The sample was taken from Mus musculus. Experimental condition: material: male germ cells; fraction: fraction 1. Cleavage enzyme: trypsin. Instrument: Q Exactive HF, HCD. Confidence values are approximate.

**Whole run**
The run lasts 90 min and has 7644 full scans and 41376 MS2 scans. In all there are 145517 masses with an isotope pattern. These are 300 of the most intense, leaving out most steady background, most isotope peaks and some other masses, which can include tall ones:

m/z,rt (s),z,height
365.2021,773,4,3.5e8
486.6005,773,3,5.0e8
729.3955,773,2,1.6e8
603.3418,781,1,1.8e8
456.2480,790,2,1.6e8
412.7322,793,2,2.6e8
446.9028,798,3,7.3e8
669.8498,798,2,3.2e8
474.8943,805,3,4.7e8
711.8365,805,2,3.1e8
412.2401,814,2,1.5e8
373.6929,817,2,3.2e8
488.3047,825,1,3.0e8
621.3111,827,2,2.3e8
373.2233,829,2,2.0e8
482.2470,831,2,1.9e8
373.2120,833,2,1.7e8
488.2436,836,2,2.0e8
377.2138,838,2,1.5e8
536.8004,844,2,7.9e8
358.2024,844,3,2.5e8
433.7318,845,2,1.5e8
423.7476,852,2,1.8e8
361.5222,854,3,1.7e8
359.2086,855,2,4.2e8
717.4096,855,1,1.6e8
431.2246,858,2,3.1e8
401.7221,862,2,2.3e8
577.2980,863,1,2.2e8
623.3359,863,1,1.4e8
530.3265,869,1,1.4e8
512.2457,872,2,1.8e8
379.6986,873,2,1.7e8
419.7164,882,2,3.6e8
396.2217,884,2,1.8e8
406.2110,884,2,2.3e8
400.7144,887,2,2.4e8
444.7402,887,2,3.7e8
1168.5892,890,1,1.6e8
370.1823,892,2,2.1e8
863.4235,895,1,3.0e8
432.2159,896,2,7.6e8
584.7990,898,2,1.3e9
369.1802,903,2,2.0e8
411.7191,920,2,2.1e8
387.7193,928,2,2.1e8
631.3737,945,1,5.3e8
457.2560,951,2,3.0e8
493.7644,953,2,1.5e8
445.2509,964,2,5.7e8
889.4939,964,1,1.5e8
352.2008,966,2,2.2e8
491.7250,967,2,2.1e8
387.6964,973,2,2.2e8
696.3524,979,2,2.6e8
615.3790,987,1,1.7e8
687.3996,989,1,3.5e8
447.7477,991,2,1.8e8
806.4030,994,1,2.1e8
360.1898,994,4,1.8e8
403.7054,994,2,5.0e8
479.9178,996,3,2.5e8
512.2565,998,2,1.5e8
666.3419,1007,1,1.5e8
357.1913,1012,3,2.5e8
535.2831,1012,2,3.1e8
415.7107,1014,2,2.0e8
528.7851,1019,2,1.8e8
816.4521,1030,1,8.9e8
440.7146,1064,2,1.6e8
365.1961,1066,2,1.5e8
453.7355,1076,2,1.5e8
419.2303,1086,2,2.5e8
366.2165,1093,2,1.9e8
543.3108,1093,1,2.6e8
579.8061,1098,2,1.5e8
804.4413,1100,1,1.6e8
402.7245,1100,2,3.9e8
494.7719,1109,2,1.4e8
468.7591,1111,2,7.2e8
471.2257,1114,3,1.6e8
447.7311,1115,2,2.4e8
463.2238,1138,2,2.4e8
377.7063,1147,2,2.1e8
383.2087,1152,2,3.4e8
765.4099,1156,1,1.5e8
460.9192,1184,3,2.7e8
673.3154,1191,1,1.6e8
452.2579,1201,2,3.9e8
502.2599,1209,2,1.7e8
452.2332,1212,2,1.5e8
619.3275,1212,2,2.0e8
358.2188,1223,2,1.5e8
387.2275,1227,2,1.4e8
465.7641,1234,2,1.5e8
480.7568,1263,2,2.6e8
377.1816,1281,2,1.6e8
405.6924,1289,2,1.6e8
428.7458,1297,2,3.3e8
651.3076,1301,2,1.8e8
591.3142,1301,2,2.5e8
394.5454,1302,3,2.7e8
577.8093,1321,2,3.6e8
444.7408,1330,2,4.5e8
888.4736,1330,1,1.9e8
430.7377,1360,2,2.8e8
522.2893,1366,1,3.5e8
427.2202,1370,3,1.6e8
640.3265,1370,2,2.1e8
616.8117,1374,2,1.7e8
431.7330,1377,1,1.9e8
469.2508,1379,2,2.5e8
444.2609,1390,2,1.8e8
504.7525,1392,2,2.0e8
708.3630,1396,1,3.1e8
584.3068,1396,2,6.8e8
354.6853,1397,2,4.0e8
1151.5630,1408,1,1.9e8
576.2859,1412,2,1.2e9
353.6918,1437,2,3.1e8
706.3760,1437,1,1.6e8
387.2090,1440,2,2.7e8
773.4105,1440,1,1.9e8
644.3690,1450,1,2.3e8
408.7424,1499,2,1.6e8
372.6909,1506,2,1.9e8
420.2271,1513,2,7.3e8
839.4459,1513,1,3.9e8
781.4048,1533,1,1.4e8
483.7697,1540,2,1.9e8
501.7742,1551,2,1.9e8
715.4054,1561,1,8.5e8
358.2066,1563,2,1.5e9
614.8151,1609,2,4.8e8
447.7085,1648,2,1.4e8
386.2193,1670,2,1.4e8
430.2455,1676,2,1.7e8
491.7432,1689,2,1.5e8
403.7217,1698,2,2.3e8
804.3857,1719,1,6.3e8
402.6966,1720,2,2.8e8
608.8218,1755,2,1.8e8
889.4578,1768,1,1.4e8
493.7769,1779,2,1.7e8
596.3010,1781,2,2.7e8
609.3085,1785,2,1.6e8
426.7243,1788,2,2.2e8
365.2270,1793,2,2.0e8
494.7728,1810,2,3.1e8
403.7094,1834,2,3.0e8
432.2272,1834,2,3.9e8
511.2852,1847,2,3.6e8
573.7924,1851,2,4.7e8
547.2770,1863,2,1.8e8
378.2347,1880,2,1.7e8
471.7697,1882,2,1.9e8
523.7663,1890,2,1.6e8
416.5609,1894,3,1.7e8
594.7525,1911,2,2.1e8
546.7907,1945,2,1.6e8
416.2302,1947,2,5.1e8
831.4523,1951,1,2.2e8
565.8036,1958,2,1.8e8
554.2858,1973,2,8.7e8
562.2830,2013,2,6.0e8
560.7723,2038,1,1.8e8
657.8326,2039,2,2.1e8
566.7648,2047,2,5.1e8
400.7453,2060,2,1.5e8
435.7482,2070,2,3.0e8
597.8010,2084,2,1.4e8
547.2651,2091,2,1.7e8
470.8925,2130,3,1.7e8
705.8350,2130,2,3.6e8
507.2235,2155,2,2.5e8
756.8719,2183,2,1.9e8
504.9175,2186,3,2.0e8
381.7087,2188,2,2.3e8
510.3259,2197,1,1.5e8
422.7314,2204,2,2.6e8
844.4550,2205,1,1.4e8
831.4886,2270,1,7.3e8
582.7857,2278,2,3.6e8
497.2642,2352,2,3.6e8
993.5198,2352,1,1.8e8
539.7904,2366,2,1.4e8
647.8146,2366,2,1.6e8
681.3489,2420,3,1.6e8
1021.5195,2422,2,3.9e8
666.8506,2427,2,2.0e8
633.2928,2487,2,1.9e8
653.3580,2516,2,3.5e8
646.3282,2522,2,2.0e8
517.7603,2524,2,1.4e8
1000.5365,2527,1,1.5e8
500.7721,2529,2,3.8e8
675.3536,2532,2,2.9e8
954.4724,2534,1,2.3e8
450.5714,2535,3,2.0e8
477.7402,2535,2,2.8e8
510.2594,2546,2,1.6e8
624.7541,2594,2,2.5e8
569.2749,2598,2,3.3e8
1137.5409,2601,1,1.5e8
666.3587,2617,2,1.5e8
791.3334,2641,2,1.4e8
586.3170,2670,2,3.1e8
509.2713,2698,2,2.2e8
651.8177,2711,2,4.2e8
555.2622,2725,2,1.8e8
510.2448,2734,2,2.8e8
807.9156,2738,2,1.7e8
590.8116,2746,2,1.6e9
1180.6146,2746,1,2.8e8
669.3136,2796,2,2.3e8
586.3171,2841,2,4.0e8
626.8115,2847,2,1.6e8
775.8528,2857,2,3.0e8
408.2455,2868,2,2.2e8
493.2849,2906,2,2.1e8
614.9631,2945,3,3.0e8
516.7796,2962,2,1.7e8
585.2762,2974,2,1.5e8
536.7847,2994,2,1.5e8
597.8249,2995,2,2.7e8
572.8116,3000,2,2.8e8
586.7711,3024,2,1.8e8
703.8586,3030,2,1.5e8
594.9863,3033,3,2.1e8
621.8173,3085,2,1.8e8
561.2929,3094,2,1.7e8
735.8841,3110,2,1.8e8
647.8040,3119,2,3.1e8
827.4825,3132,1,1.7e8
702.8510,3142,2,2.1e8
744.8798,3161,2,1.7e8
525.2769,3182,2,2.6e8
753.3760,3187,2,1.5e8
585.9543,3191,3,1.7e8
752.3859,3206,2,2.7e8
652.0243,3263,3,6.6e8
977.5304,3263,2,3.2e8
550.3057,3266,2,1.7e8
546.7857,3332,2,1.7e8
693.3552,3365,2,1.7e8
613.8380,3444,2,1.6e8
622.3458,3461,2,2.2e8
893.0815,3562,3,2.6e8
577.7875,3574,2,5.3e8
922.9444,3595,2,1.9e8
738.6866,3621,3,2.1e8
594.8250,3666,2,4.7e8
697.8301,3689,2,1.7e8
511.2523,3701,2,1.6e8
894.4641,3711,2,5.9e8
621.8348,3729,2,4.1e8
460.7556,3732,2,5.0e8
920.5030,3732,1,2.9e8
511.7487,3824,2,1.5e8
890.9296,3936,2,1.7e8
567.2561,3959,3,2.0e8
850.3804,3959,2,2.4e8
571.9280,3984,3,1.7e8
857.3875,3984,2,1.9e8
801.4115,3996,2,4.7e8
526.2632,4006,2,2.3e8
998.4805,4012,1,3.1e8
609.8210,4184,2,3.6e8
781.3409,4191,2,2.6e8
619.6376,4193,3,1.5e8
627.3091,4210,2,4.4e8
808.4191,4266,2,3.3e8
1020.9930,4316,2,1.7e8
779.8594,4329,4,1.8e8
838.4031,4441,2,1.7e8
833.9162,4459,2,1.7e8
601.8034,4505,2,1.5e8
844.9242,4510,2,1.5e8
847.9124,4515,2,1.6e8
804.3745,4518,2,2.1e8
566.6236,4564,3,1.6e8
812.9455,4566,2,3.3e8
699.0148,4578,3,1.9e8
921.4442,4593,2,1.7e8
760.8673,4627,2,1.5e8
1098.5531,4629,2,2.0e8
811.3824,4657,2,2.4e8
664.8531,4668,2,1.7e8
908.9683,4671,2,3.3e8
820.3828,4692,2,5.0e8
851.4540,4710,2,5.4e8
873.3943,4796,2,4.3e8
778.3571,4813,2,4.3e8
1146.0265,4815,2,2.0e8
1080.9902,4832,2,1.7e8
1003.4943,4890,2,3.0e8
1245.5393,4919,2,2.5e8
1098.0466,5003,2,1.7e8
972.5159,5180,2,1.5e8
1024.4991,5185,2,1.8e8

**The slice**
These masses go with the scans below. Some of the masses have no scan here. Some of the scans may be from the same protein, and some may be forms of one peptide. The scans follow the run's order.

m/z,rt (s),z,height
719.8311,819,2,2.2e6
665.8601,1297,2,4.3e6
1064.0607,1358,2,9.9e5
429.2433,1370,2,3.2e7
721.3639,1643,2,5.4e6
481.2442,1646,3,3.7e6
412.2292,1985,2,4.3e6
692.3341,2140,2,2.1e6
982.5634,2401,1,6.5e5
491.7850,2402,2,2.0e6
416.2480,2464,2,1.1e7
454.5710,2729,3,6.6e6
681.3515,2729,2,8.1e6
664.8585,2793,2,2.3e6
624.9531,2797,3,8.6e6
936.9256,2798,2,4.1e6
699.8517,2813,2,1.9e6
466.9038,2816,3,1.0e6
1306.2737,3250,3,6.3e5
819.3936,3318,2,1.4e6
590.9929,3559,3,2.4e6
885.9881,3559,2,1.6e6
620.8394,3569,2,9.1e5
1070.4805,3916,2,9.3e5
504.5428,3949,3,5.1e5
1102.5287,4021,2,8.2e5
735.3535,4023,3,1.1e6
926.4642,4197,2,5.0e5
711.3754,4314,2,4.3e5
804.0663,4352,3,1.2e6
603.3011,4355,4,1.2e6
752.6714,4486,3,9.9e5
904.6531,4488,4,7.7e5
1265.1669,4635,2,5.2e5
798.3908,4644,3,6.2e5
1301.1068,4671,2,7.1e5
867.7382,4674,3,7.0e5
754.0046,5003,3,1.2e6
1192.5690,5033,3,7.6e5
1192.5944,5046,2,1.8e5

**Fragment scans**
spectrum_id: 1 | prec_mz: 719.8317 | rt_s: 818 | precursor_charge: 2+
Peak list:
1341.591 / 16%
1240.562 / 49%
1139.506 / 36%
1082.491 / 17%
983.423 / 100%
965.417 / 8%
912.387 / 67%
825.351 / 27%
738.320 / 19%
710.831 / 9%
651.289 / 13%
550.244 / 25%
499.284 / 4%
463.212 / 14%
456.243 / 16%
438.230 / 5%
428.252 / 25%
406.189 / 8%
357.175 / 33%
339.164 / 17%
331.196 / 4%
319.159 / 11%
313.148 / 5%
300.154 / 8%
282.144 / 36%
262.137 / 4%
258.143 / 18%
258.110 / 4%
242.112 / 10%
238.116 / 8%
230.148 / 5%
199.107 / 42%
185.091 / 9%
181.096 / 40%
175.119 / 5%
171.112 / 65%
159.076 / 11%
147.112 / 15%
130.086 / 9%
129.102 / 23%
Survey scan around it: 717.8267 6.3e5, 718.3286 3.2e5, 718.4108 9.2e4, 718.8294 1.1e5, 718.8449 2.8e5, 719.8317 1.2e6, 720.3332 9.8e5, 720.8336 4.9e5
Top candidate: PTTGVASSSTSGSGDK
Estimated confidence: confident, 99%
Identified fragments:
y1-H2O: 129.102
y1-NH3: 130.086
y1: 147.112
TG internal: 159.076
a2: 171.112
b2-H2O: 181.096
b2: 199.107
TGV internal: 258.143
y2: 262.137
b3-H2O: 282.144
b3: 300.154
y3: 319.159
b4-H2O: 339.164
b4: 357.175
y4: 406.189
a5: 428.252
b5-H2O: 438.230
b5: 456.243
y5: 463.212
y6: 550.244
y7: 651.289
precursor-H2O^2: 710.831
y8: 738.320
y9: 825.351
y10: 912.387
y11-H2O: 965.417
y11: 983.423
y12: 1082.491
y13: 1139.506
y14: 1240.562

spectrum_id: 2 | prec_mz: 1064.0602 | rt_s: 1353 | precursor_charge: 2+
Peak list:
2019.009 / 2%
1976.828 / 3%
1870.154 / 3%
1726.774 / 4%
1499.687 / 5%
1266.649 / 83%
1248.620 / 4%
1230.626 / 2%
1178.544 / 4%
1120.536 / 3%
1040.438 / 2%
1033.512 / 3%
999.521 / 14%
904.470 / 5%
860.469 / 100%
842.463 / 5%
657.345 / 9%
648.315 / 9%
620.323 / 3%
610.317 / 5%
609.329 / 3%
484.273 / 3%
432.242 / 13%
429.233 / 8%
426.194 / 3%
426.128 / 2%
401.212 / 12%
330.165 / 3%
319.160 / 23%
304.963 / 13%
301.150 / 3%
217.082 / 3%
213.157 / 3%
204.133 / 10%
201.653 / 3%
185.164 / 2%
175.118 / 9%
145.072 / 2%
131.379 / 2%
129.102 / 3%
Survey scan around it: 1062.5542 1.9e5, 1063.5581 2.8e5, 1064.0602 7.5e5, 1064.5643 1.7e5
Top candidate: unassigned

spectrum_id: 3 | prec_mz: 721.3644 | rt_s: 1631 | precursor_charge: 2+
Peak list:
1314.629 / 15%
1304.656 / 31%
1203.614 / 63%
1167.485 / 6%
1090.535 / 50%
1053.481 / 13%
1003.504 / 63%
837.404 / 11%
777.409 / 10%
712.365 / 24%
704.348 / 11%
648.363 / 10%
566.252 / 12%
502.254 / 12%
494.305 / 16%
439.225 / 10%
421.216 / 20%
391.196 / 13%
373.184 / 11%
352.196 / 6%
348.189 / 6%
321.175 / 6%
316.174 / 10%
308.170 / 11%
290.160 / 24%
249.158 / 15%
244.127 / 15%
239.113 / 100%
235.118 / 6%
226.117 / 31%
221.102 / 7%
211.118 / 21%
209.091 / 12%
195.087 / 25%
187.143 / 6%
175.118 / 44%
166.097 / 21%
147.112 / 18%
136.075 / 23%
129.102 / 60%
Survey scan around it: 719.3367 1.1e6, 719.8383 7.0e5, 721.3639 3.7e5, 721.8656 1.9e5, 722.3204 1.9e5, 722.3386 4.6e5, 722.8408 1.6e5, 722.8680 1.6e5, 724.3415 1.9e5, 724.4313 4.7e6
Top candidate: HTLSPEETSSVVR
Estimated confidence: confident, 99%
Identified fragments:
y1: 175.118
a2: 211.118
b2-H2O: 221.102
b2: 239.113
y6-NH3^2: 316.174
b3: 352.196
b4-H2O: 421.216
b4: 439.225
y9^2: 502.254
y6: 648.363
precursor-H2O^2: 712.365
y7: 777.409
y9: 1003.504
y10: 1090.535
y11: 1203.614
y12: 1304.656

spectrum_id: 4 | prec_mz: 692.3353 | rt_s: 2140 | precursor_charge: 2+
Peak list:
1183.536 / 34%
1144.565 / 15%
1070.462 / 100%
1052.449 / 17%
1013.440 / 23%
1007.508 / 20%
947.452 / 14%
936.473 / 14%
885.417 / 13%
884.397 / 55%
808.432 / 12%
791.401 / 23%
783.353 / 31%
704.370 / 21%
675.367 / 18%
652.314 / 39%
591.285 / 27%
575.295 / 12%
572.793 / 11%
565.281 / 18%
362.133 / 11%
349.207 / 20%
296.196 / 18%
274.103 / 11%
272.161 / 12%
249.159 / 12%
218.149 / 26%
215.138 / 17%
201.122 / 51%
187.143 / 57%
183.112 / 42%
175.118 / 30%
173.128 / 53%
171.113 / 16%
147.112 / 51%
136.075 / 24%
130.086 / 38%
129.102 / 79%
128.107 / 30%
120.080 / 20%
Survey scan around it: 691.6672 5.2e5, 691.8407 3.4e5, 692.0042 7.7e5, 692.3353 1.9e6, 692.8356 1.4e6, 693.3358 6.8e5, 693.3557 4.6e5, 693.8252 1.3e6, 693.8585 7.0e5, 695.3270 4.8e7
Top candidate: VTLGETMSSETTK
Estimated confidence: confident, 99%
Identified fragments:
y1-H2O: 129.102
y1-NH3: 130.086
y1: 147.112
LG internal: 171.113
a2: 173.128
b2-H2O: 183.112
TL-CO internal: 187.143
b2: 201.122
TL internal: 215.138
TLG internal: 272.161
b3-H2O: 296.196
y3: 349.207
y5: 565.281
y6: 652.314
y7: 783.353
y8: 884.397
y9: 1013.440
y10-H2O: 1052.449
y10: 1070.462
y11: 1183.536

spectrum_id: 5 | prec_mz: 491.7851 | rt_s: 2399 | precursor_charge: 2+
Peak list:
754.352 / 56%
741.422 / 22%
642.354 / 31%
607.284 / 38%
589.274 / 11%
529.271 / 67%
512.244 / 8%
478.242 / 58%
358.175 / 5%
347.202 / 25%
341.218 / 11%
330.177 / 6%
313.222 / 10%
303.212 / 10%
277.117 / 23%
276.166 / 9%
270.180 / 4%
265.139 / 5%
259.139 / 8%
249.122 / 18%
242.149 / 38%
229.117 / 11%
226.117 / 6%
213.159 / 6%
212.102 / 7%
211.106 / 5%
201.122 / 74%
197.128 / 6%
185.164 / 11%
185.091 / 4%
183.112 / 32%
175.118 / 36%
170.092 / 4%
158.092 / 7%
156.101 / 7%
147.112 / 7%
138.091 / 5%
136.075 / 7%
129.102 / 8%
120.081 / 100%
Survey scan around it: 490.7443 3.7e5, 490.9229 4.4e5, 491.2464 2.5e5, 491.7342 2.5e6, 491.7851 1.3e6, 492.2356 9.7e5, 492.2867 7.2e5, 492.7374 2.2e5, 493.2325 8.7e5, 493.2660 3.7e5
Top candidate: AGLVIPQER
Estimated confidence: confident, 99%
Identified fragments:
y1-NH3: 158.092
y1: 175.118
b3: 242.149
y4^2: 265.139
GLV internal: 270.180
a4: 313.222
b4: 341.218
y4-NH3: 512.244
y4: 529.271
y5: 642.354
y6: 741.422

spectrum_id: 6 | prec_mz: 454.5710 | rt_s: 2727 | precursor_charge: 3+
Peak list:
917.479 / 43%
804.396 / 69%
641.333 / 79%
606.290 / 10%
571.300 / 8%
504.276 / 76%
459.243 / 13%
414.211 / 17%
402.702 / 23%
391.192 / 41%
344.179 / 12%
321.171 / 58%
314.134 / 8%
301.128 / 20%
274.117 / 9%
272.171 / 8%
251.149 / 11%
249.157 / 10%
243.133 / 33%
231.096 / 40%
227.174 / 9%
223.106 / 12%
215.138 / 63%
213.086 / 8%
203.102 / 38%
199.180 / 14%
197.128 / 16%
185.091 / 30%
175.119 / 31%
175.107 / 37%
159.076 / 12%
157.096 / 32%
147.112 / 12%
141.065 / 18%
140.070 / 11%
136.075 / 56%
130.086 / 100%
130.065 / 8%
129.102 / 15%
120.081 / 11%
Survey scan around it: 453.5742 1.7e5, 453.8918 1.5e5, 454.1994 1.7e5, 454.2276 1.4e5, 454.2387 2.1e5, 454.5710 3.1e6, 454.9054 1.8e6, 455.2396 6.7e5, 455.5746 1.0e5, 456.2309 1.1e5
Top candidate: TTEILYHLSER
Estimated confidence: confident, 99%
Identified fragments:
Imm-Y: 136.075
a2: 175.107
y1: 175.119
b2-H2O: 185.091
IL-CO internal: 199.180
b2: 203.102
TE-H2O internal: 213.086
EI-CO internal: 215.138
IL internal: 227.174
TE internal: 231.096
EI internal: 243.133
HL internal: 251.149
YH internal: 301.128
b3-H2O: 314.134
y5^2: 321.171
TEI internal: 344.179
y3: 391.192
y6^2: 402.702
LYH internal: 414.211
y7^2: 459.243
y4: 504.276
y9-H2O^2: 571.300
y5: 641.333
y6: 804.396
y7: 917.479

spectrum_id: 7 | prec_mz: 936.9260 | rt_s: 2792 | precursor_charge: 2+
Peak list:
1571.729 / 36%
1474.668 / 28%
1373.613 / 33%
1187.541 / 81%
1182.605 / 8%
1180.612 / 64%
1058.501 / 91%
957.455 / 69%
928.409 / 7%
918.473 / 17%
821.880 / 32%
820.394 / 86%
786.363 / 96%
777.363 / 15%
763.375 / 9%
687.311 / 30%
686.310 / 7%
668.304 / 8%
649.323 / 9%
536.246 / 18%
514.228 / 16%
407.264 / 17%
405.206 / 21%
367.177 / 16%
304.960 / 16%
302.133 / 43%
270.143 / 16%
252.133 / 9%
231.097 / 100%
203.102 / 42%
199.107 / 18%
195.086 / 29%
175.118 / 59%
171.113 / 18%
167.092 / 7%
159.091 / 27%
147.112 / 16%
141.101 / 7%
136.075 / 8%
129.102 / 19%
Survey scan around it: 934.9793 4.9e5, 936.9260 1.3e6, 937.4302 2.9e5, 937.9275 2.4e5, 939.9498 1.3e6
Top candidate: TEAPTWETHGNLMTER
Estimated confidence: confident, 99%
Identified fragments:
Imm-W: 159.091
HG-CO internal: 167.092
PT-CO internal: 171.113
y1: 175.118
HG internal: 195.086
PT internal: 199.107
a2: 203.102
b2: 231.097
APT-H2O internal: 252.133
APT internal: 270.143
b3: 302.133
y3: 405.206
PTWE internal: 514.228
y4: 536.246
b6-H2O: 668.304
b6: 686.310
y11^2: 687.311
y6: 763.375
y13-H2O^2: 777.363
y13^2: 786.363
y7: 820.394
y14^2: 821.880
precursor-NH3^2: 928.409
y8: 957.455
y9: 1058.501
y10: 1187.541
y11: 1373.613
y12: 1474.668
y13: 1571.729

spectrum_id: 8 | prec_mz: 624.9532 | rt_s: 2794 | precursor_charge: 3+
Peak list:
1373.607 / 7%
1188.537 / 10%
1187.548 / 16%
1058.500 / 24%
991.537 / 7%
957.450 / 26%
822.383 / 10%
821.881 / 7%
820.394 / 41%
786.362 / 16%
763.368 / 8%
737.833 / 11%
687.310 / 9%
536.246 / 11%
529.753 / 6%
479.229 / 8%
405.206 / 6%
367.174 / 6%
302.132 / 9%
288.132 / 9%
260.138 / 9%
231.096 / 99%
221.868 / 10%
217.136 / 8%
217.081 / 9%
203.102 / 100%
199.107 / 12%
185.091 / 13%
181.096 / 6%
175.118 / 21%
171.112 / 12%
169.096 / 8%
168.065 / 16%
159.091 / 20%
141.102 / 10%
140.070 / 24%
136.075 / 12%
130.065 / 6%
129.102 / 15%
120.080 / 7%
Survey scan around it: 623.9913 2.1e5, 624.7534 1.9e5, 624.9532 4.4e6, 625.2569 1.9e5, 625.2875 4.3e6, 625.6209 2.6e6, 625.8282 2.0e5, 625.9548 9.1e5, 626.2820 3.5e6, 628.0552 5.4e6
Same neutral mass as scan 7, in a different charge state and at about the same time. The peaks in common include scan 7's y7, y8, y9, y10, y11, y11^2, y13^2 and y14^2.
Top candidate: TEAPTWETHGNLMTER
Estimated confidence: confident, 99%
Identified fragments:
AP-CO internal: 141.102
Imm-W: 159.091
AP internal: 169.096
PT-CO internal: 171.112
y1: 175.118
PT-H2O internal: 181.096
PT internal: 199.107
a2: 203.102
b2: 231.096
TW-CO internal: 260.138
TW internal: 288.132
b3: 302.132
y3: 405.206
y8^2: 479.229
y9^2: 529.753
y4: 536.246
y11^2: 687.310
y12^2: 737.833
y6: 763.368
y13^2: 786.362
y7: 820.394
y14^2: 821.881
y14^2+i: 822.383
y8: 957.450
y9: 1058.500
y10: 1187.548
y11: 1373.607

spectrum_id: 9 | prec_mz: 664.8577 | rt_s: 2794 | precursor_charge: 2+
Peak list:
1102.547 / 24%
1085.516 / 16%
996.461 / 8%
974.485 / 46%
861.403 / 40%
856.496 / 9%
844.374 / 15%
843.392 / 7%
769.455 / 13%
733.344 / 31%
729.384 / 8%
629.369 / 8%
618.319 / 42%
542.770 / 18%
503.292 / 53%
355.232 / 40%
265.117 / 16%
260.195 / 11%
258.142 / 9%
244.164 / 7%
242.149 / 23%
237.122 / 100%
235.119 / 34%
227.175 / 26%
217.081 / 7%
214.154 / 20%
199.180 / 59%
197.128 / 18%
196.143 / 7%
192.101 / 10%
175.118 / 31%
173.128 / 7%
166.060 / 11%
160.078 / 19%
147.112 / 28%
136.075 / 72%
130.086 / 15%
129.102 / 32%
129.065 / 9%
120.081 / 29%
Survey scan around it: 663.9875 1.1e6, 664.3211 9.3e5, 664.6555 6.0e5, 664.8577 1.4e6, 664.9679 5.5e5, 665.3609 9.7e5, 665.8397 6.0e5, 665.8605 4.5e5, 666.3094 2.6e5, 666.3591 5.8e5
Top candidate: LIQIQDN[Deamidated]GTGIR
Estimated confidence: confident, 99%
Identified fragments:
y1: 175.118
a2: 199.180
IQ-CO internal: 214.154
b2: 227.175
IQ internal: 242.149
b3: 355.232
y5: 503.292
y10-H2O^2: 542.770
y6: 618.319
y7: 733.344
y8-H2O: 843.392
y8-NH3: 844.374
y8: 861.403
y9: 974.485
y10-NH3: 1085.516
y10: 1102.547

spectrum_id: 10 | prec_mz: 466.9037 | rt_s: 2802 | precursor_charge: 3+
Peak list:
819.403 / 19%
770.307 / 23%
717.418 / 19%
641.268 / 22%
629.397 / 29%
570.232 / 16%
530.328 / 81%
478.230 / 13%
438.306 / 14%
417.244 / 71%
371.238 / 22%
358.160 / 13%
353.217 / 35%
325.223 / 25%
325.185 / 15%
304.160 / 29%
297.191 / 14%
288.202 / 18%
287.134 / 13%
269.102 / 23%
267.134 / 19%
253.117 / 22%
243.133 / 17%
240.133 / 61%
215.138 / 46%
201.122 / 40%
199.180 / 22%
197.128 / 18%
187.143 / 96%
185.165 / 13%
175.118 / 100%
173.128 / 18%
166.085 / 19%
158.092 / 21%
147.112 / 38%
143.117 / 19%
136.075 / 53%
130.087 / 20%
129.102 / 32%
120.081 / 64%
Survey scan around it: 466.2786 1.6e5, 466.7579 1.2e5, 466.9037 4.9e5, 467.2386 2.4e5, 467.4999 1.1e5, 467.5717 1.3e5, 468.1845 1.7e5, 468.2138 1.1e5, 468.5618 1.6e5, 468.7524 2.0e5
Top candidate: MHTEAAEVLLER
Estimated confidence: confident, 99%
Identified fragments:
y1-NH3: 158.092
y1: 175.118
b2: 269.102
y2-NH3: 287.134
y2: 304.160
y3: 417.244
y4: 530.328
b5: 570.232
y5: 629.397
b6: 641.268
b7: 770.307

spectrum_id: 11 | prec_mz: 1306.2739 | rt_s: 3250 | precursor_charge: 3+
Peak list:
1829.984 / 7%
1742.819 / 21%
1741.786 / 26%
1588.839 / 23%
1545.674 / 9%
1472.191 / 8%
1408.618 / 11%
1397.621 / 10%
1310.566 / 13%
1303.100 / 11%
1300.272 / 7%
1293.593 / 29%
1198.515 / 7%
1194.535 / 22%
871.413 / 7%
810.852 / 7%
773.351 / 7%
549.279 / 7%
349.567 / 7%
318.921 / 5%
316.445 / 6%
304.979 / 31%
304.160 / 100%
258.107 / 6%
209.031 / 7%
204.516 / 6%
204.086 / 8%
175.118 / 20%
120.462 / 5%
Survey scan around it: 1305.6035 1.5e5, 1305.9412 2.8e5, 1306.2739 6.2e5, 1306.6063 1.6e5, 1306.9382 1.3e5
Top candidate: GTAQESQEAASHISPELNVSHPVHDVGAEGSFAGVDER isolated at M+2
Estimated confidence: possible, 60%
Identified fragments:
y1: 175.118
QE internal: 258.107
y2: 304.160
y15^2: 773.351
y17^2: 871.413
y12: 1194.535
y13: 1293.593
y25^2: 1303.100
b13: 1310.566
b14: 1397.621
y14: 1408.618
y15: 1545.674
y17: 1741.786

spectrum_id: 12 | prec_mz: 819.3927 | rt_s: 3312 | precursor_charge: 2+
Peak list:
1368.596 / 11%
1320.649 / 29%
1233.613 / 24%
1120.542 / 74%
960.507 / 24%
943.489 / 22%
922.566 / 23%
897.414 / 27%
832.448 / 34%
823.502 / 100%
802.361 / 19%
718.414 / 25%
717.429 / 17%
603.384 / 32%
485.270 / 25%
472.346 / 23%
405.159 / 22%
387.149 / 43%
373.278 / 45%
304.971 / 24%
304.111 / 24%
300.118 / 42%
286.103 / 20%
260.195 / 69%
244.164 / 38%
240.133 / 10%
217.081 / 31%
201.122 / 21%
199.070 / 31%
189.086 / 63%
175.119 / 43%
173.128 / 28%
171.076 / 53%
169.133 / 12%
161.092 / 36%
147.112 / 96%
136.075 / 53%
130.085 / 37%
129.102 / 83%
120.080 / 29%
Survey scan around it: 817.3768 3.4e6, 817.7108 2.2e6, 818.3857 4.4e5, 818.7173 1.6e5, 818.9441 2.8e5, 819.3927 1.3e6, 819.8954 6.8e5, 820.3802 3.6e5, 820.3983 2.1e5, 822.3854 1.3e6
Top candidate: TSESLC[Carbamidomethyl]QNN[Deamidated]MVILK
Estimated confidence: possible, 50%
Also possible: TSESLC[Carbamidomethyl]QN[Deamidated]NMVILK, possible, 50%
Identified fragments for the leading candidate:
y1-H2O: 129.102
y1-NH3: 130.085
y1: 147.112
a2: 161.092
b2-H2O: 171.076
SL-CO internal: 173.128
b2: 189.086
SE-H2O internal: 199.070
SL internal: 201.122
SE internal: 217.081
y2: 260.195
SES-H2O internal: 286.103
b3-H2O: 300.118
SES internal: 304.111
y3: 373.278
b4-H2O: 387.149
b4: 405.159
y4: 472.346
y5: 603.384
y6: 718.414
y7: 832.448
y8-NH3: 943.489
y8: 960.507
y9: 1120.542
y10: 1233.613
y11: 1320.649

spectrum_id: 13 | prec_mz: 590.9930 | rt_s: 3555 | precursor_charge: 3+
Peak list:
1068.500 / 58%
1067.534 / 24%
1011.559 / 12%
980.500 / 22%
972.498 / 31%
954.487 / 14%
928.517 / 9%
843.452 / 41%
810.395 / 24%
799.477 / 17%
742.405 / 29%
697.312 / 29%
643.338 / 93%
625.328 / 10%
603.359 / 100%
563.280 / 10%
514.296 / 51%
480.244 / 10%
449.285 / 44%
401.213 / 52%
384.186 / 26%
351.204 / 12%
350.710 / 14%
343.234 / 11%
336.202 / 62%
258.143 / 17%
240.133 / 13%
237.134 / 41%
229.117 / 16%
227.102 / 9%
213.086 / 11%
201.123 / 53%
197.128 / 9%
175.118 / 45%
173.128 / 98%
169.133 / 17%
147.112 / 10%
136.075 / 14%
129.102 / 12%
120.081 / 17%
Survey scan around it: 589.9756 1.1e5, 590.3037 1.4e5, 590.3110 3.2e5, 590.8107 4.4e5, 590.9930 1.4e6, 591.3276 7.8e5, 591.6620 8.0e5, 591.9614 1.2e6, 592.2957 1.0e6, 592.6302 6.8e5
Top candidate: VHVLPGPVETVELPER
Estimated confidence: confident, 99%
Identified fragments:
PV-CO internal: 169.133
TV-CO internal: 173.128
y1: 175.118
PV internal: 197.128
TV internal: 201.123
PE internal: 227.102
VE internal: 229.117
b2: 237.134
b3: 336.202
b7^2: 350.710
PGPV internal: 351.204
y3-NH3: 384.186
y3: 401.213
b4: 449.285
PGPVE internal: 480.244
y4: 514.296
b6: 603.359
y5-H2O: 625.328
y5: 643.338
y6: 742.405
b8: 799.477
y7: 843.452
b9: 928.517
y8-H2O: 954.487
y8: 972.498
b10-H2O: 1011.559

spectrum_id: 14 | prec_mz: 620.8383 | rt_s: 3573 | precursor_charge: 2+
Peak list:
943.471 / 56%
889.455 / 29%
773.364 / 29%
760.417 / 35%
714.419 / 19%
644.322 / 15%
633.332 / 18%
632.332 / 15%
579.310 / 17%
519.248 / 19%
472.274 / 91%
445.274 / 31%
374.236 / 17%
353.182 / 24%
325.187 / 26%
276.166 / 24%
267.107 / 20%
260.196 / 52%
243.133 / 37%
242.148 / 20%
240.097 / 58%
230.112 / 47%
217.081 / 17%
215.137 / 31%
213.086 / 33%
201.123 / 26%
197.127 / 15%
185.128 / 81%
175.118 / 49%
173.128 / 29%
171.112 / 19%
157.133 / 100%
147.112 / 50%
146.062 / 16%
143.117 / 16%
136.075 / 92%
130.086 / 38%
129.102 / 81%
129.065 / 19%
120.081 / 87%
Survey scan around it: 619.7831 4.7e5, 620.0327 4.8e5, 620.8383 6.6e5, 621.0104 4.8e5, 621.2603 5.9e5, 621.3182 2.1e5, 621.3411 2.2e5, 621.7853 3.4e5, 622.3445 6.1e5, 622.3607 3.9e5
Top candidate: ALIGLEGDPDLK
Estimated confidence: confident, 99%
Identified fragments:
y1-H2O: 129.102
y1-NH3: 130.086
y1: 147.112
a2: 157.133
b2: 185.128
y2: 260.196
y4: 472.274
y6: 644.322
y7: 773.364
y9: 943.471

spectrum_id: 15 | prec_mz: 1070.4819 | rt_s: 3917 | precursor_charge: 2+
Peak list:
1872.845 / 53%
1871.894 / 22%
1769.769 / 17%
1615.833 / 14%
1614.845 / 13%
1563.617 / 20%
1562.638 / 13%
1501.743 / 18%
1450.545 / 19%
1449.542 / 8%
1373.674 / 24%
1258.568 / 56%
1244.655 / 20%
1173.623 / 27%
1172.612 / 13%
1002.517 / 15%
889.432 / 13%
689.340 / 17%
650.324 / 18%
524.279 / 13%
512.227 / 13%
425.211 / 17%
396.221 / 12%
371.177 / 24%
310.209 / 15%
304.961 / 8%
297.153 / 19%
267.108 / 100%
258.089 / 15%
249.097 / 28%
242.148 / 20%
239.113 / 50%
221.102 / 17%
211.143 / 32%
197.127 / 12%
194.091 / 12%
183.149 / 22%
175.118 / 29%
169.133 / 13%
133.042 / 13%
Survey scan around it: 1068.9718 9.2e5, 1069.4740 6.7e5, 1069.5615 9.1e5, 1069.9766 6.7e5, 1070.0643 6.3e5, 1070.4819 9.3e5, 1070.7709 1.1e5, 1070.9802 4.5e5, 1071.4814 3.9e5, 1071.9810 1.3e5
Top candidate: LPC[Carbamidomethyl]PEGLDPDIEDASPVC[Carbamidomethyl]R
Estimated confidence: probable, 90%
Identified fragments:
Imm-C(cam): 133.042
y1: 175.118
a2: 183.149
b2: 211.143
b3: 371.177
y6: 689.340
y11: 1258.568
y16: 1769.769
Likely also present: VPAQQLQEAGILSQEELQR/2 at m/z 1069.06, with b2 197.127, b4 396.221, b5 524.279, y7 889.432, y8 1002.517

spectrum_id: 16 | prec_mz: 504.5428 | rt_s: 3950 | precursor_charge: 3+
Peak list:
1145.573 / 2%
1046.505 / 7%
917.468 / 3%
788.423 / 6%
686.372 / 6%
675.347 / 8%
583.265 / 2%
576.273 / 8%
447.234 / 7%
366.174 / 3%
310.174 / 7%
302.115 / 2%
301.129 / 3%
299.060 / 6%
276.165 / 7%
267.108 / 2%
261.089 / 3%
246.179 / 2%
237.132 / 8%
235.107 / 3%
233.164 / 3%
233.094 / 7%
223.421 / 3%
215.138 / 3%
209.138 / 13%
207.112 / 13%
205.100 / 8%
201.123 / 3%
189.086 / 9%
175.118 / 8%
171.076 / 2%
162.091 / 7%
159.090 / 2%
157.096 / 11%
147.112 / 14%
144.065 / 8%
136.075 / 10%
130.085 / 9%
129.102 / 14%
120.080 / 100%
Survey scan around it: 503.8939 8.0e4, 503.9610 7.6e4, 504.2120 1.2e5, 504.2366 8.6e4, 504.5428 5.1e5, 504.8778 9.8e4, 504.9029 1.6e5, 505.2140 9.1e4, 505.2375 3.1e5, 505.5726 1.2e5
Top candidate: not identified

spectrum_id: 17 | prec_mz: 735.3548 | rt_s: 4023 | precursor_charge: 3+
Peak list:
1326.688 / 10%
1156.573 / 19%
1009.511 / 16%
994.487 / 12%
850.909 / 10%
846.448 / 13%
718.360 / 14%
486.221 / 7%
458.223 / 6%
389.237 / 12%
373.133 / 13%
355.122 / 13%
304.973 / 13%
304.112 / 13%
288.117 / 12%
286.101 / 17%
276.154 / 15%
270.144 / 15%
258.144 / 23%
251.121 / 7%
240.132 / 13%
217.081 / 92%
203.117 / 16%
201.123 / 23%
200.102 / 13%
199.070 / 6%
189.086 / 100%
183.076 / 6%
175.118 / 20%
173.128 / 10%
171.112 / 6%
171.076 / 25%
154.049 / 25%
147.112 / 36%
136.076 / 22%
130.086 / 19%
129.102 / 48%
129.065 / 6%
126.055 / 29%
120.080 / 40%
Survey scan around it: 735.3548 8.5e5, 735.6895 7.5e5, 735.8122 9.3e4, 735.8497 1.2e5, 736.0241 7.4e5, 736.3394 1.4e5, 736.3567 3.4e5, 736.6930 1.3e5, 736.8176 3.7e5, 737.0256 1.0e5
Top candidate: SESSLSEASGLFYKEEALEK
Estimated confidence: confident, 99%
Identified fragments:
Imm-F: 120.080
y1-H2O: 129.102
y1-NH3: 130.086
Imm-Y: 136.076
y1: 147.112
GL internal: 171.112
SL-CO internal: 173.128
a2: 189.086
b2-H2O: 199.070
SL internal: 201.123
b2: 217.081
y2-H2O: 258.144
y2: 276.154
b3-H2O: 286.101
SEA internal: 288.117
b3: 304.112
b4-H2O: 373.133
y3: 389.237
KEEA internal: 458.223
b5-H2O: 486.221
y6: 718.360
y7: 846.448
y15^2: 850.909
y18^2: 994.487
y8: 1009.511
y9: 1156.573
y11: 1326.688

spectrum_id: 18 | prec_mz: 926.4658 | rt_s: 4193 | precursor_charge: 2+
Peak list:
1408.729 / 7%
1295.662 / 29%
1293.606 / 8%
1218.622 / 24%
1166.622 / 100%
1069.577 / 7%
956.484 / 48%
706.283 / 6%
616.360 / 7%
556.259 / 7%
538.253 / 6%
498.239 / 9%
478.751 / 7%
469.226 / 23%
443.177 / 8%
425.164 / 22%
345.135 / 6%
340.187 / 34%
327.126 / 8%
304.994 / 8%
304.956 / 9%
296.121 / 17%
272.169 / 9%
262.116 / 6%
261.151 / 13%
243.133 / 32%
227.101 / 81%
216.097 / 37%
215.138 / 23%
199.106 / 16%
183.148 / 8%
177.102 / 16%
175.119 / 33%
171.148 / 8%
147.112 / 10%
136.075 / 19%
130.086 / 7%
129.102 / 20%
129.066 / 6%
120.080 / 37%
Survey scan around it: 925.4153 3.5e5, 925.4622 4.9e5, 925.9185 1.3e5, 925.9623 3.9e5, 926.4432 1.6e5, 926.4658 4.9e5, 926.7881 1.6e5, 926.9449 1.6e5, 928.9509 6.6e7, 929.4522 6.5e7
Top candidate: ESPEIEPLPFTLAHDR isolated at M+1
Estimated confidence: probable, 90%
Identified fragments:
Imm-F: 120.080
y1: 175.119
PE-CO internal: 199.106
TL internal: 215.138
PE internal: 227.101
EI internal: 243.133
b3-H2O: 296.121
PEI internal: 340.187
b4-H2O: 425.164
b4: 443.177
PEIE internal: 469.226
y8^2: 478.751
y4: 498.239
b5-H2O: 538.253
b5: 556.259
y8: 956.484
y9: 1069.577
y10: 1166.622
y11: 1295.662

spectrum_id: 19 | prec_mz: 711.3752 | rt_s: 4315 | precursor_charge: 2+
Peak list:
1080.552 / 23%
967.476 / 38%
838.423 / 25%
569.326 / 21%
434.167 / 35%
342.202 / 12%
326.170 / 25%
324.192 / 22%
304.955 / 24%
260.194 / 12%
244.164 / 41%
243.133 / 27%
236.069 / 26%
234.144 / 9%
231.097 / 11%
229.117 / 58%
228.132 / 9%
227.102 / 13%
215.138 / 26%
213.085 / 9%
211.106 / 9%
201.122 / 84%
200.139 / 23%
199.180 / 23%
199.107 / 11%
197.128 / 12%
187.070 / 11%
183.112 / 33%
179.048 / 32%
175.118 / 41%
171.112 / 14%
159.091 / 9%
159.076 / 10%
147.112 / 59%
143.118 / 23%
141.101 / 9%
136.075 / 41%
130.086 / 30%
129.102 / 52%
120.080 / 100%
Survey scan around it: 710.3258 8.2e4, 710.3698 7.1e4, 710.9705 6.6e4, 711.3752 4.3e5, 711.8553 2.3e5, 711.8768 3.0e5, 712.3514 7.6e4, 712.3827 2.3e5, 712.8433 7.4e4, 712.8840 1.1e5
Top candidate: EVLLEETNSFLK
Estimated confidence: confident, 99%
Identified fragments:
Imm-F: 120.080
y1-H2O: 129.102
y1-NH3: 130.086
y1: 147.112
a2: 201.122
b2-H2O: 211.106
ET-H2O internal: 213.085
LE-CO internal: 215.138
b2: 229.117
ET internal: 231.097
LE internal: 243.133
y2: 260.194
b3-H2O: 324.192
b3: 342.202
y7: 838.423
y8: 967.476
y9: 1080.552

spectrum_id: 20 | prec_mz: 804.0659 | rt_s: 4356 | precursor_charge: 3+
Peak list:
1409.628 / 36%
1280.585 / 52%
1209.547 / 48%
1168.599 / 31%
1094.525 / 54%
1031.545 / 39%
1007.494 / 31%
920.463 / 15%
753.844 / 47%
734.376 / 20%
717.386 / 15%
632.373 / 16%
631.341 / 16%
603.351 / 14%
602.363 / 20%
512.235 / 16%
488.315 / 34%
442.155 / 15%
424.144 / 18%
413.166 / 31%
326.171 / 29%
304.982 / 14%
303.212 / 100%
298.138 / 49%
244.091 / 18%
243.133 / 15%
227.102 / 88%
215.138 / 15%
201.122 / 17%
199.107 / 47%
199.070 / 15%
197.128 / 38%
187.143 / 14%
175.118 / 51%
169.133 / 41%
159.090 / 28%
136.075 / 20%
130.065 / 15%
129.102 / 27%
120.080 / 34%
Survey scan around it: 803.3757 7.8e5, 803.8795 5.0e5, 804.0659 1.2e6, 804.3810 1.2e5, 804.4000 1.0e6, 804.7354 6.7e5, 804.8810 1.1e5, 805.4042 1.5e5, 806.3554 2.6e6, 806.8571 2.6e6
Top candidate: QDNTEELWLLHSNIDAIDKR
Estimated confidence: probable, 90%
Identified fragments:
Imm-W: 159.090
y1: 175.118
b2: 244.091
y2: 303.212
b4-NH3: 442.155
y5: 602.363
y6: 717.386
y9: 1031.545
y10: 1168.599

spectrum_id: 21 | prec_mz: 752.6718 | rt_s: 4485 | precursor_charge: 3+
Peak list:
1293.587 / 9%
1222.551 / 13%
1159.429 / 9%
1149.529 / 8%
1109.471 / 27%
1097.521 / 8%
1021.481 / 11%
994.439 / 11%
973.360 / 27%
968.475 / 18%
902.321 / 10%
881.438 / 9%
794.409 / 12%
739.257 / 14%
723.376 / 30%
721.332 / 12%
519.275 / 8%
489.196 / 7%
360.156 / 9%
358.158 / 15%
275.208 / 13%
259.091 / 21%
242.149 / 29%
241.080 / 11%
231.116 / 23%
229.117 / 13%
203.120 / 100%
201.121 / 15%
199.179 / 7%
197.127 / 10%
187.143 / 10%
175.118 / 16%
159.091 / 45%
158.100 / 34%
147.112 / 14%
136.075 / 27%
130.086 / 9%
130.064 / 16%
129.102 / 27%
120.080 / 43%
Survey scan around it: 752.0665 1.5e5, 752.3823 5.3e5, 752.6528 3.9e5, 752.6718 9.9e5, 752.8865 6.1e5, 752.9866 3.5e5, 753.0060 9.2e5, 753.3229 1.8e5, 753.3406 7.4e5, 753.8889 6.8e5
Top candidate: MVEEVFNNAIDC[Carbamidomethyl]LSDEDKK
Estimated confidence: confident, 99%
Identified fragments:
Imm-F: 120.080
y1-H2O: 129.102
y1-NH3: 130.086
y1: 147.112
a2: 203.120
b2: 231.116
y2: 275.208
VEE internal: 358.158
b3: 360.156
b4: 489.196
y4: 519.275
y6: 721.332
y8: 994.439
y9: 1109.471
y10: 1222.551
y11: 1293.587

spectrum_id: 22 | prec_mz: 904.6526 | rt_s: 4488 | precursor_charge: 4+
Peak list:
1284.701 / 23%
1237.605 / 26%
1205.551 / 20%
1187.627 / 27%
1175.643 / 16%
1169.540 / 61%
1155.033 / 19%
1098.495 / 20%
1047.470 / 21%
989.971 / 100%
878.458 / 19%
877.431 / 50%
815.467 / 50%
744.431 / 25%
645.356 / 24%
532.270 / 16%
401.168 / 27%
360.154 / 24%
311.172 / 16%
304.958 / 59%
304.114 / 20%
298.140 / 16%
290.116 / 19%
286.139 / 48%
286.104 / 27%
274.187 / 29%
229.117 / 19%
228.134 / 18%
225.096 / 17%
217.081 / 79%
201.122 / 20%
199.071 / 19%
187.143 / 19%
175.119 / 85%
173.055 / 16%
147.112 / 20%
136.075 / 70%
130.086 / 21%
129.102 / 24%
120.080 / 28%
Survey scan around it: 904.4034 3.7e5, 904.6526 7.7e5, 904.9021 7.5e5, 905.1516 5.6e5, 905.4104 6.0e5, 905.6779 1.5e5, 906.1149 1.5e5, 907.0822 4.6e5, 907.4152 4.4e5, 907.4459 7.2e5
Top candidate: DGLDTSSSSELN[Deamidated]APFDPHSMDSHSGDIAVIEEVR
Estimated confidence: possible, 50%
Also possible: DGLDTSSSSELNAPFDPHSMDSHSGDIAVIEEVR isolated at M+1, possible, 40%
Identified fragments for the leading candidate:
Imm-F: 120.080
b2: 173.055
y1: 175.119
DT-H2O internal: 199.071
LD-CO internal: 201.122
DT internal: 217.081
HS internal: 225.096
LD internal: 229.117
y2: 274.187
DTS-H2O internal: 286.104
b3: 286.139
DTS internal: 304.114
PFD internal: 360.154
b4: 401.168
y4: 532.270
y5: 645.356
y6: 744.431
y7: 815.467
y18^2: 989.971
y19^2: 1047.470
y21^2: 1169.540
y11: 1187.627

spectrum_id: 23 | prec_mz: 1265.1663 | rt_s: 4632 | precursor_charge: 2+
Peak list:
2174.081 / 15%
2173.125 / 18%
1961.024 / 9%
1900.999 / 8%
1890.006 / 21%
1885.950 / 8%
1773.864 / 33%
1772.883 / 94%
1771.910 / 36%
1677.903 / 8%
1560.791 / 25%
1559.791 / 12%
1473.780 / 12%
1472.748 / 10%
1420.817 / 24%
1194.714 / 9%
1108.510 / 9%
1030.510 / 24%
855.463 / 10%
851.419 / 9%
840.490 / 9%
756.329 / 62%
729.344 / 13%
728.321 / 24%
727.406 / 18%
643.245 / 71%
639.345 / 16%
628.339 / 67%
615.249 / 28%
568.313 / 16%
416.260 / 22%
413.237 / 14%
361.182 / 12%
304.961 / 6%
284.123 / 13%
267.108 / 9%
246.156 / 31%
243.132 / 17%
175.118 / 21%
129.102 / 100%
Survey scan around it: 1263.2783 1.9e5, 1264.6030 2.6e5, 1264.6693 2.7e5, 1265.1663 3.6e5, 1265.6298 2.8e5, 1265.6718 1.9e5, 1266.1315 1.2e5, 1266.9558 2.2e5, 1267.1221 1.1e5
Top candidate: AGVKPDAPDQEPEGLALLVPDIQR isolated at M+1
Estimated confidence: probable, 90%
Identified fragments:
y1: 175.118
PDA internal: 284.123
y3: 416.260
b6: 568.313
y5: 628.339
b7: 639.345
y6: 727.406
y7: 840.490
b9: 851.419
b11: 1108.510
y11: 1194.714
y13: 1420.817
y15: 1677.903
y17: 1890.006
b19: 1900.999
y18: 1961.024
y20: 2173.125

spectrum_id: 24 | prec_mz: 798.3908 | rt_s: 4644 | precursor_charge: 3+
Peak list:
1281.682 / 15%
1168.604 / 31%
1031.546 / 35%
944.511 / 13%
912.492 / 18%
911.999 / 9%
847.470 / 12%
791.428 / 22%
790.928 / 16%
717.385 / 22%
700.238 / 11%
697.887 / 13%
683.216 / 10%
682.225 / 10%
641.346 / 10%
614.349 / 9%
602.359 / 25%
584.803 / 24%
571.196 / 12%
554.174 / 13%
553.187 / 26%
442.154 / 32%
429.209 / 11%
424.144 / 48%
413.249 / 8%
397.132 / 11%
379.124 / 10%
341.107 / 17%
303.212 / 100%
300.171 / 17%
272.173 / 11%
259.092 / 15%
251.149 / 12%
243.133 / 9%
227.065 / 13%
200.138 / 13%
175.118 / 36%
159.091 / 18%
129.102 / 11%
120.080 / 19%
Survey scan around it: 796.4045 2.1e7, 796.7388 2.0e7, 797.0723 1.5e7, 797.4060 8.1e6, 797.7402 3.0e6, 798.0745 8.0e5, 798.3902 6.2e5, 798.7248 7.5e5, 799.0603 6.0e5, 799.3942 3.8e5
Compared with scan 20, this peptide measures about 17.03 Da lighter. Shared peaks include that scan's y1, y2, y5, y6, y9 and y10. Shifted by that mass: scan 20's b2 to 227.065.
Top candidate: [Gln->pyro-Glu]-QDNTEELWLLHSNIDAIDKR
Estimated confidence: confident, 99%
Identified fragments:
Imm-W: 159.091
y1: 175.118
b2: 227.065
EL internal: 243.133
LH internal: 251.149
EE internal: 259.092
LW-CO internal: 272.173
LW internal: 300.171
y2: 303.212
b3: 341.107
LWL internal: 413.249
b4-H2O: 424.144
ELW internal: 429.209
b4: 442.154
b5-H2O: 553.187
b5-NH3: 554.174
b5: 571.196
y10^2: 584.803
y5: 602.359
y11^2: 641.346
b6-H2O: 682.225
b6-NH3: 683.216
y12^2: 697.887
b6: 700.238
y6: 717.385
y13^2: 790.928
y13^2+i: 791.428
y14^2: 847.470
y8: 944.511
y9: 1031.546
y10: 1168.604
y11: 1281.682

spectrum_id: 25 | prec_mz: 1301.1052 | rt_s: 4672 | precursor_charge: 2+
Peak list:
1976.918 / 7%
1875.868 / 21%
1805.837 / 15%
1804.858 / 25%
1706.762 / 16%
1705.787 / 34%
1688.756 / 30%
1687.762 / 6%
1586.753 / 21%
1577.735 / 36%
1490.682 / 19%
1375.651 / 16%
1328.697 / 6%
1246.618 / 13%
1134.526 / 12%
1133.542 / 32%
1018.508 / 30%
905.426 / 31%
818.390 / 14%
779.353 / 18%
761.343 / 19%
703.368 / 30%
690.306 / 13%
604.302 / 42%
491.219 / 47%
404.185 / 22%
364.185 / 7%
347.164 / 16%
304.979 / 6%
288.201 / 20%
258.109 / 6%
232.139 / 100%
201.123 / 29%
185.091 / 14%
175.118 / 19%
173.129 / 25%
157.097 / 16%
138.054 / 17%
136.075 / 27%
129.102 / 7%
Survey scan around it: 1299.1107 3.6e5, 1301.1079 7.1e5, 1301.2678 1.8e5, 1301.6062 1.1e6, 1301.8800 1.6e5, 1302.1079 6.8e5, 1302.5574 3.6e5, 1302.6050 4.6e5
Top candidate: TVYSSSTAVQSDEIDLSDVLSGN[Deamidated]GR
Estimated confidence: confident, 99%
Identified fragments:
Imm-Y: 136.075
a2: 173.129
y1: 175.118
b2: 201.123
y2: 232.139
y3: 347.164
b3: 364.185
y4: 404.185
y5: 491.219
y6: 604.302
y7: 703.368
b8-H2O: 779.353
y8: 818.390
y9: 905.426
y10: 1018.508
y11: 1133.542
y12: 1246.618
y13: 1375.651
y14: 1490.682
y15: 1577.735
y16-H2O: 1687.762
y16-NH3: 1688.756
y16: 1705.787
y17: 1804.858
y18: 1875.868
y19: 1976.918

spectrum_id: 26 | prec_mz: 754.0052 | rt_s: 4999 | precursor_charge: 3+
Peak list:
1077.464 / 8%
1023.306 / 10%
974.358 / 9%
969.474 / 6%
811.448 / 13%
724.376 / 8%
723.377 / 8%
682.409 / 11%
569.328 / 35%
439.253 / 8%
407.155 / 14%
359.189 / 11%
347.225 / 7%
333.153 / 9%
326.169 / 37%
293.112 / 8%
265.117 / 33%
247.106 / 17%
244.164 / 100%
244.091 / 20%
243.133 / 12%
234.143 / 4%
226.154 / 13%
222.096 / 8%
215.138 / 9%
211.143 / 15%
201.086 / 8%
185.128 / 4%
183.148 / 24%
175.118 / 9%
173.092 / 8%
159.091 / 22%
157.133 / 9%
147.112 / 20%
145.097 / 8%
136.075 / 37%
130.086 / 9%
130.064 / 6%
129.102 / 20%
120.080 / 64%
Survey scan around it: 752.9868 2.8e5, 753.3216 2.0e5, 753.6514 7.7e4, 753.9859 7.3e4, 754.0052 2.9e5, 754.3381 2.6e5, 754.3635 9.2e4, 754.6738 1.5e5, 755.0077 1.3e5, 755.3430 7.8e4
Top candidate: not identified

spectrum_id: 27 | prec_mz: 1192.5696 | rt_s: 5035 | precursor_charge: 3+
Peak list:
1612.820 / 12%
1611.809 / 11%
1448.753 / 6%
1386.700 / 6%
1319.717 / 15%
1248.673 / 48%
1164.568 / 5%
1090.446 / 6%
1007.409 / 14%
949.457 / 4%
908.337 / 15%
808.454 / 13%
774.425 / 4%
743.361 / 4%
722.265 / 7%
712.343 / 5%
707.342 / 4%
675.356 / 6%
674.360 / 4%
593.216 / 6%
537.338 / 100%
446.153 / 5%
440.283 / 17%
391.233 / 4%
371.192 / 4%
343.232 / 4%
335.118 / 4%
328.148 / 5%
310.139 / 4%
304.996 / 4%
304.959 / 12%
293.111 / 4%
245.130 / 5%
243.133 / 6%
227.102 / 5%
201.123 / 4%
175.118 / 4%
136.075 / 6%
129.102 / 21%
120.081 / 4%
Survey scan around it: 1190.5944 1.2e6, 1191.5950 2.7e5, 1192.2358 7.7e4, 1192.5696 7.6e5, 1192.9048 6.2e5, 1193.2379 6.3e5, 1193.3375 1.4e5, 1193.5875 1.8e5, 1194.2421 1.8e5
Top candidate: DSDQFEWVTIEQSGELVYEAPETIAAEPPPVK isolated at M+1
Estimated confidence: probable, 90%
Identified fragments:
Imm-F: 120.081
y1-H2O: 129.102
Imm-Y: 136.075
VT internal: 201.123
PE internal: 227.102
IE internal: 243.133
YE internal: 293.111
PET-H2O internal: 310.139
PET internal: 328.148
y3: 343.232
IEQ internal: 371.192
PPPV internal: 391.233
y4: 440.283
b4: 446.153
y5: 537.338
b5: 593.216
b6: 722.265
y8: 808.454
b7: 908.337
b8: 1007.409
b9-H2O: 1090.446
y12: 1248.673
y13: 1319.717
y14: 1448.753
y15: 1611.809
y15+i: 1612.820

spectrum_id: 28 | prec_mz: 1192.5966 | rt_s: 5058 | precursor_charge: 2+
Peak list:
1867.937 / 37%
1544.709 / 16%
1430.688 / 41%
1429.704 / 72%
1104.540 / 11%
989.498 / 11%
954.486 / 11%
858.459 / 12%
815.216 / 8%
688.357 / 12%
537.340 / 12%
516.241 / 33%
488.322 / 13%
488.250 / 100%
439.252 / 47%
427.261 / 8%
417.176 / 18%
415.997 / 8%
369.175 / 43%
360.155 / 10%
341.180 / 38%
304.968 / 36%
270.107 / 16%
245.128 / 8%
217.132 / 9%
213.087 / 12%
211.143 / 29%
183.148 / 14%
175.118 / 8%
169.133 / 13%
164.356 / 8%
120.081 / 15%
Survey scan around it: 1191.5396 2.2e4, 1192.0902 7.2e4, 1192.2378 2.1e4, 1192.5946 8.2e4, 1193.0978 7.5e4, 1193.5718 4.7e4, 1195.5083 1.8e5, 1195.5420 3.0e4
Top candidate: FPDGVPLLDPIDDMGIQDQGLK isolated at M+1
Estimated confidence: probable, 90%
Identified fragments:
Imm-F: 120.081
a2: 217.132
b2: 245.128
PDG internal: 270.107
b3: 360.155
PDGV internal: 369.175
b4: 417.176
y4-H2O: 427.261
PLLD internal: 439.252
a5: 488.250
b5: 516.241
y6: 688.357
y8: 858.459
b9: 954.486
y9: 989.498
y10: 1104.540
y13: 1429.704
y14: 1544.709
y17: 1867.937

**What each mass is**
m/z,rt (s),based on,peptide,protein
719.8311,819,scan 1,PTTGVASSSTSGSGDK,Mlh1
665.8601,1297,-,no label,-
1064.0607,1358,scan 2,no label,-
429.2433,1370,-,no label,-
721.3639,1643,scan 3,HTLSPEETSSVVR,Nup188
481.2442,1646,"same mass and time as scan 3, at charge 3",HTLSPEETSSVVR,Nup188
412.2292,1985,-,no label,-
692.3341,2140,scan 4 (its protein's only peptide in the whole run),VTLGETMSSETTK,Ube3d (rests on one peptide)
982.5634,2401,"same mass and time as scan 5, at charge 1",AGLVIPQER,Mrpl45
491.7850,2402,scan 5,AGLVIPQER,Mrpl45
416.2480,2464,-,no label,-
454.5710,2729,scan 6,TTEILYHLSER,Haus1
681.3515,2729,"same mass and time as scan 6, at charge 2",TTEILYHLSER,Haus1
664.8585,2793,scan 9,LIQIQDN[Deamidated]GTGIR,Mlh1
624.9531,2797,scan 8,TEAPTWETHGNLMTER,Nup188
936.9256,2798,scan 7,TEAPTWETHGNLMTER,Nup188
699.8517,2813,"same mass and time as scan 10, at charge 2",MHTEAAEVLLER,Hibch
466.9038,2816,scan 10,MHTEAAEVLLER,Hibch
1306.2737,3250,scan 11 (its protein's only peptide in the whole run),GTAQESQEAASHISPELNVSHPVHDVGAEGSFAGVDER isolated at M+2 (uncertain),"Mageb6b2, if the peptide is right (rests on one peptide)"
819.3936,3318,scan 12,TSESLC[Carbamidomethyl]QNN[Deamidated]MVILK (site uncertain),Xpo1
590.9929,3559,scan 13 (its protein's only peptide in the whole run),VHVLPGPVETVELPER,Prmt6 (rests on one peptide)
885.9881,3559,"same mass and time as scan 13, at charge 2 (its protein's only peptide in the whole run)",VHVLPGPVETVELPER,Prmt6 (rests on one peptide)
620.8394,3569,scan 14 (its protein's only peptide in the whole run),ALIGLEGDPDLK,Gtf3c1 (rests on one peptide)
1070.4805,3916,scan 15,LPC[Carbamidomethyl]PEGLDPDIEDASPVC[Carbamidomethyl]R,Birc6
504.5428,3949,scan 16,no label,-
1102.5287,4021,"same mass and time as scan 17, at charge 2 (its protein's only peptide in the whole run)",SESSLSEASGLFYKEEALEK,Tex12 (rests on one peptide)
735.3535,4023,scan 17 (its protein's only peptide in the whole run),SESSLSEASGLFYKEEALEK,Tex12 (rests on one peptide)
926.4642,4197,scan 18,ESPEIEPLPFTLAHDR isolated at M+1,Birc6
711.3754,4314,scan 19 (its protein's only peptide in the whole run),EVLLEETNSFLK,Myzap (rests on one peptide)
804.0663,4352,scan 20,QDNTEELWLLHSNIDAIDKR,Mtmr9
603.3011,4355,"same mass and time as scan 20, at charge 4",QDNTEELWLLHSNIDAIDKR,Mtmr9
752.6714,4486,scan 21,MVEEVFNNAIDC[Carbamidomethyl]LSDEDKK,Mtrex
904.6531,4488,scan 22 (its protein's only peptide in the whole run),DGLDTSSSSELN[Deamidated]APFDPHSMDSHSGDIAVIEEVR (uncertain),Gtf3c1 (rests on one peptide)
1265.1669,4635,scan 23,AGVKPDAPDQEPEGLALLVPDIQR isolated at M+1,Birc6
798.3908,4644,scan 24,[Gln->pyro-Glu]-QDNTEELWLLHSNIDAIDKR,Mtmr9
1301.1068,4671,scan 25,TVYSSSTAVQSDEIDLSDVLSGN[Deamidated]GR,Birc6
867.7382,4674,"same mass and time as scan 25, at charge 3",TVYSSSTAVQSDEIDLSDVLSGN[Deamidated]GR,Birc6
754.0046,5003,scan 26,no label,-
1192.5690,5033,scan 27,DSDQFEWVTIEQSGELVYEAPETIAAEPPPVK isolated at M+1,Birc6
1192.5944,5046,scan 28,FPDGVPLLDPIDDMGIQDQGLK isolated at M+1,Mtrex

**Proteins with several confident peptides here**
- Scans 1 and 9: 2 peptides of DNA mismatch repair protein Mlh1 (Mlh1, Q9JK91). These scans cover residues 58-69 and 362-377 of its 760 residues.
- Scans 3, 7 and 8: 2 peptides of Nucleoporin NUP188 (Nup188, Q6ZQH8). These scans cover residues 183-198 and 331-343 of its 1759 residues.
- Scans 14 and 22: 2 peptides of General transcription factor 3C polypeptide 1 (Gtf3c1, Q8K284). These scans cover residues 161-172 and 552-585 of its 2101 residues.
- Scans 15, 18, 23, 25 and 27: 5 peptides of Dual E2 ubiquitin-conjugating enzyme/E3 ubiquitin-protein ligase BIRC6 (Birc6, O88738). These scans cover residues 1524-1548, 2335-2350, 4137-4168, 4485-4508 and 4836-4854 of its 4882 residues.
- Scans 21 and 28: 2 peptides of Exosome RNA helicase MTR4 (Mtrex, Q9CZU3). These scans cover residues 417-435 and 768-789 of its 1040 residues.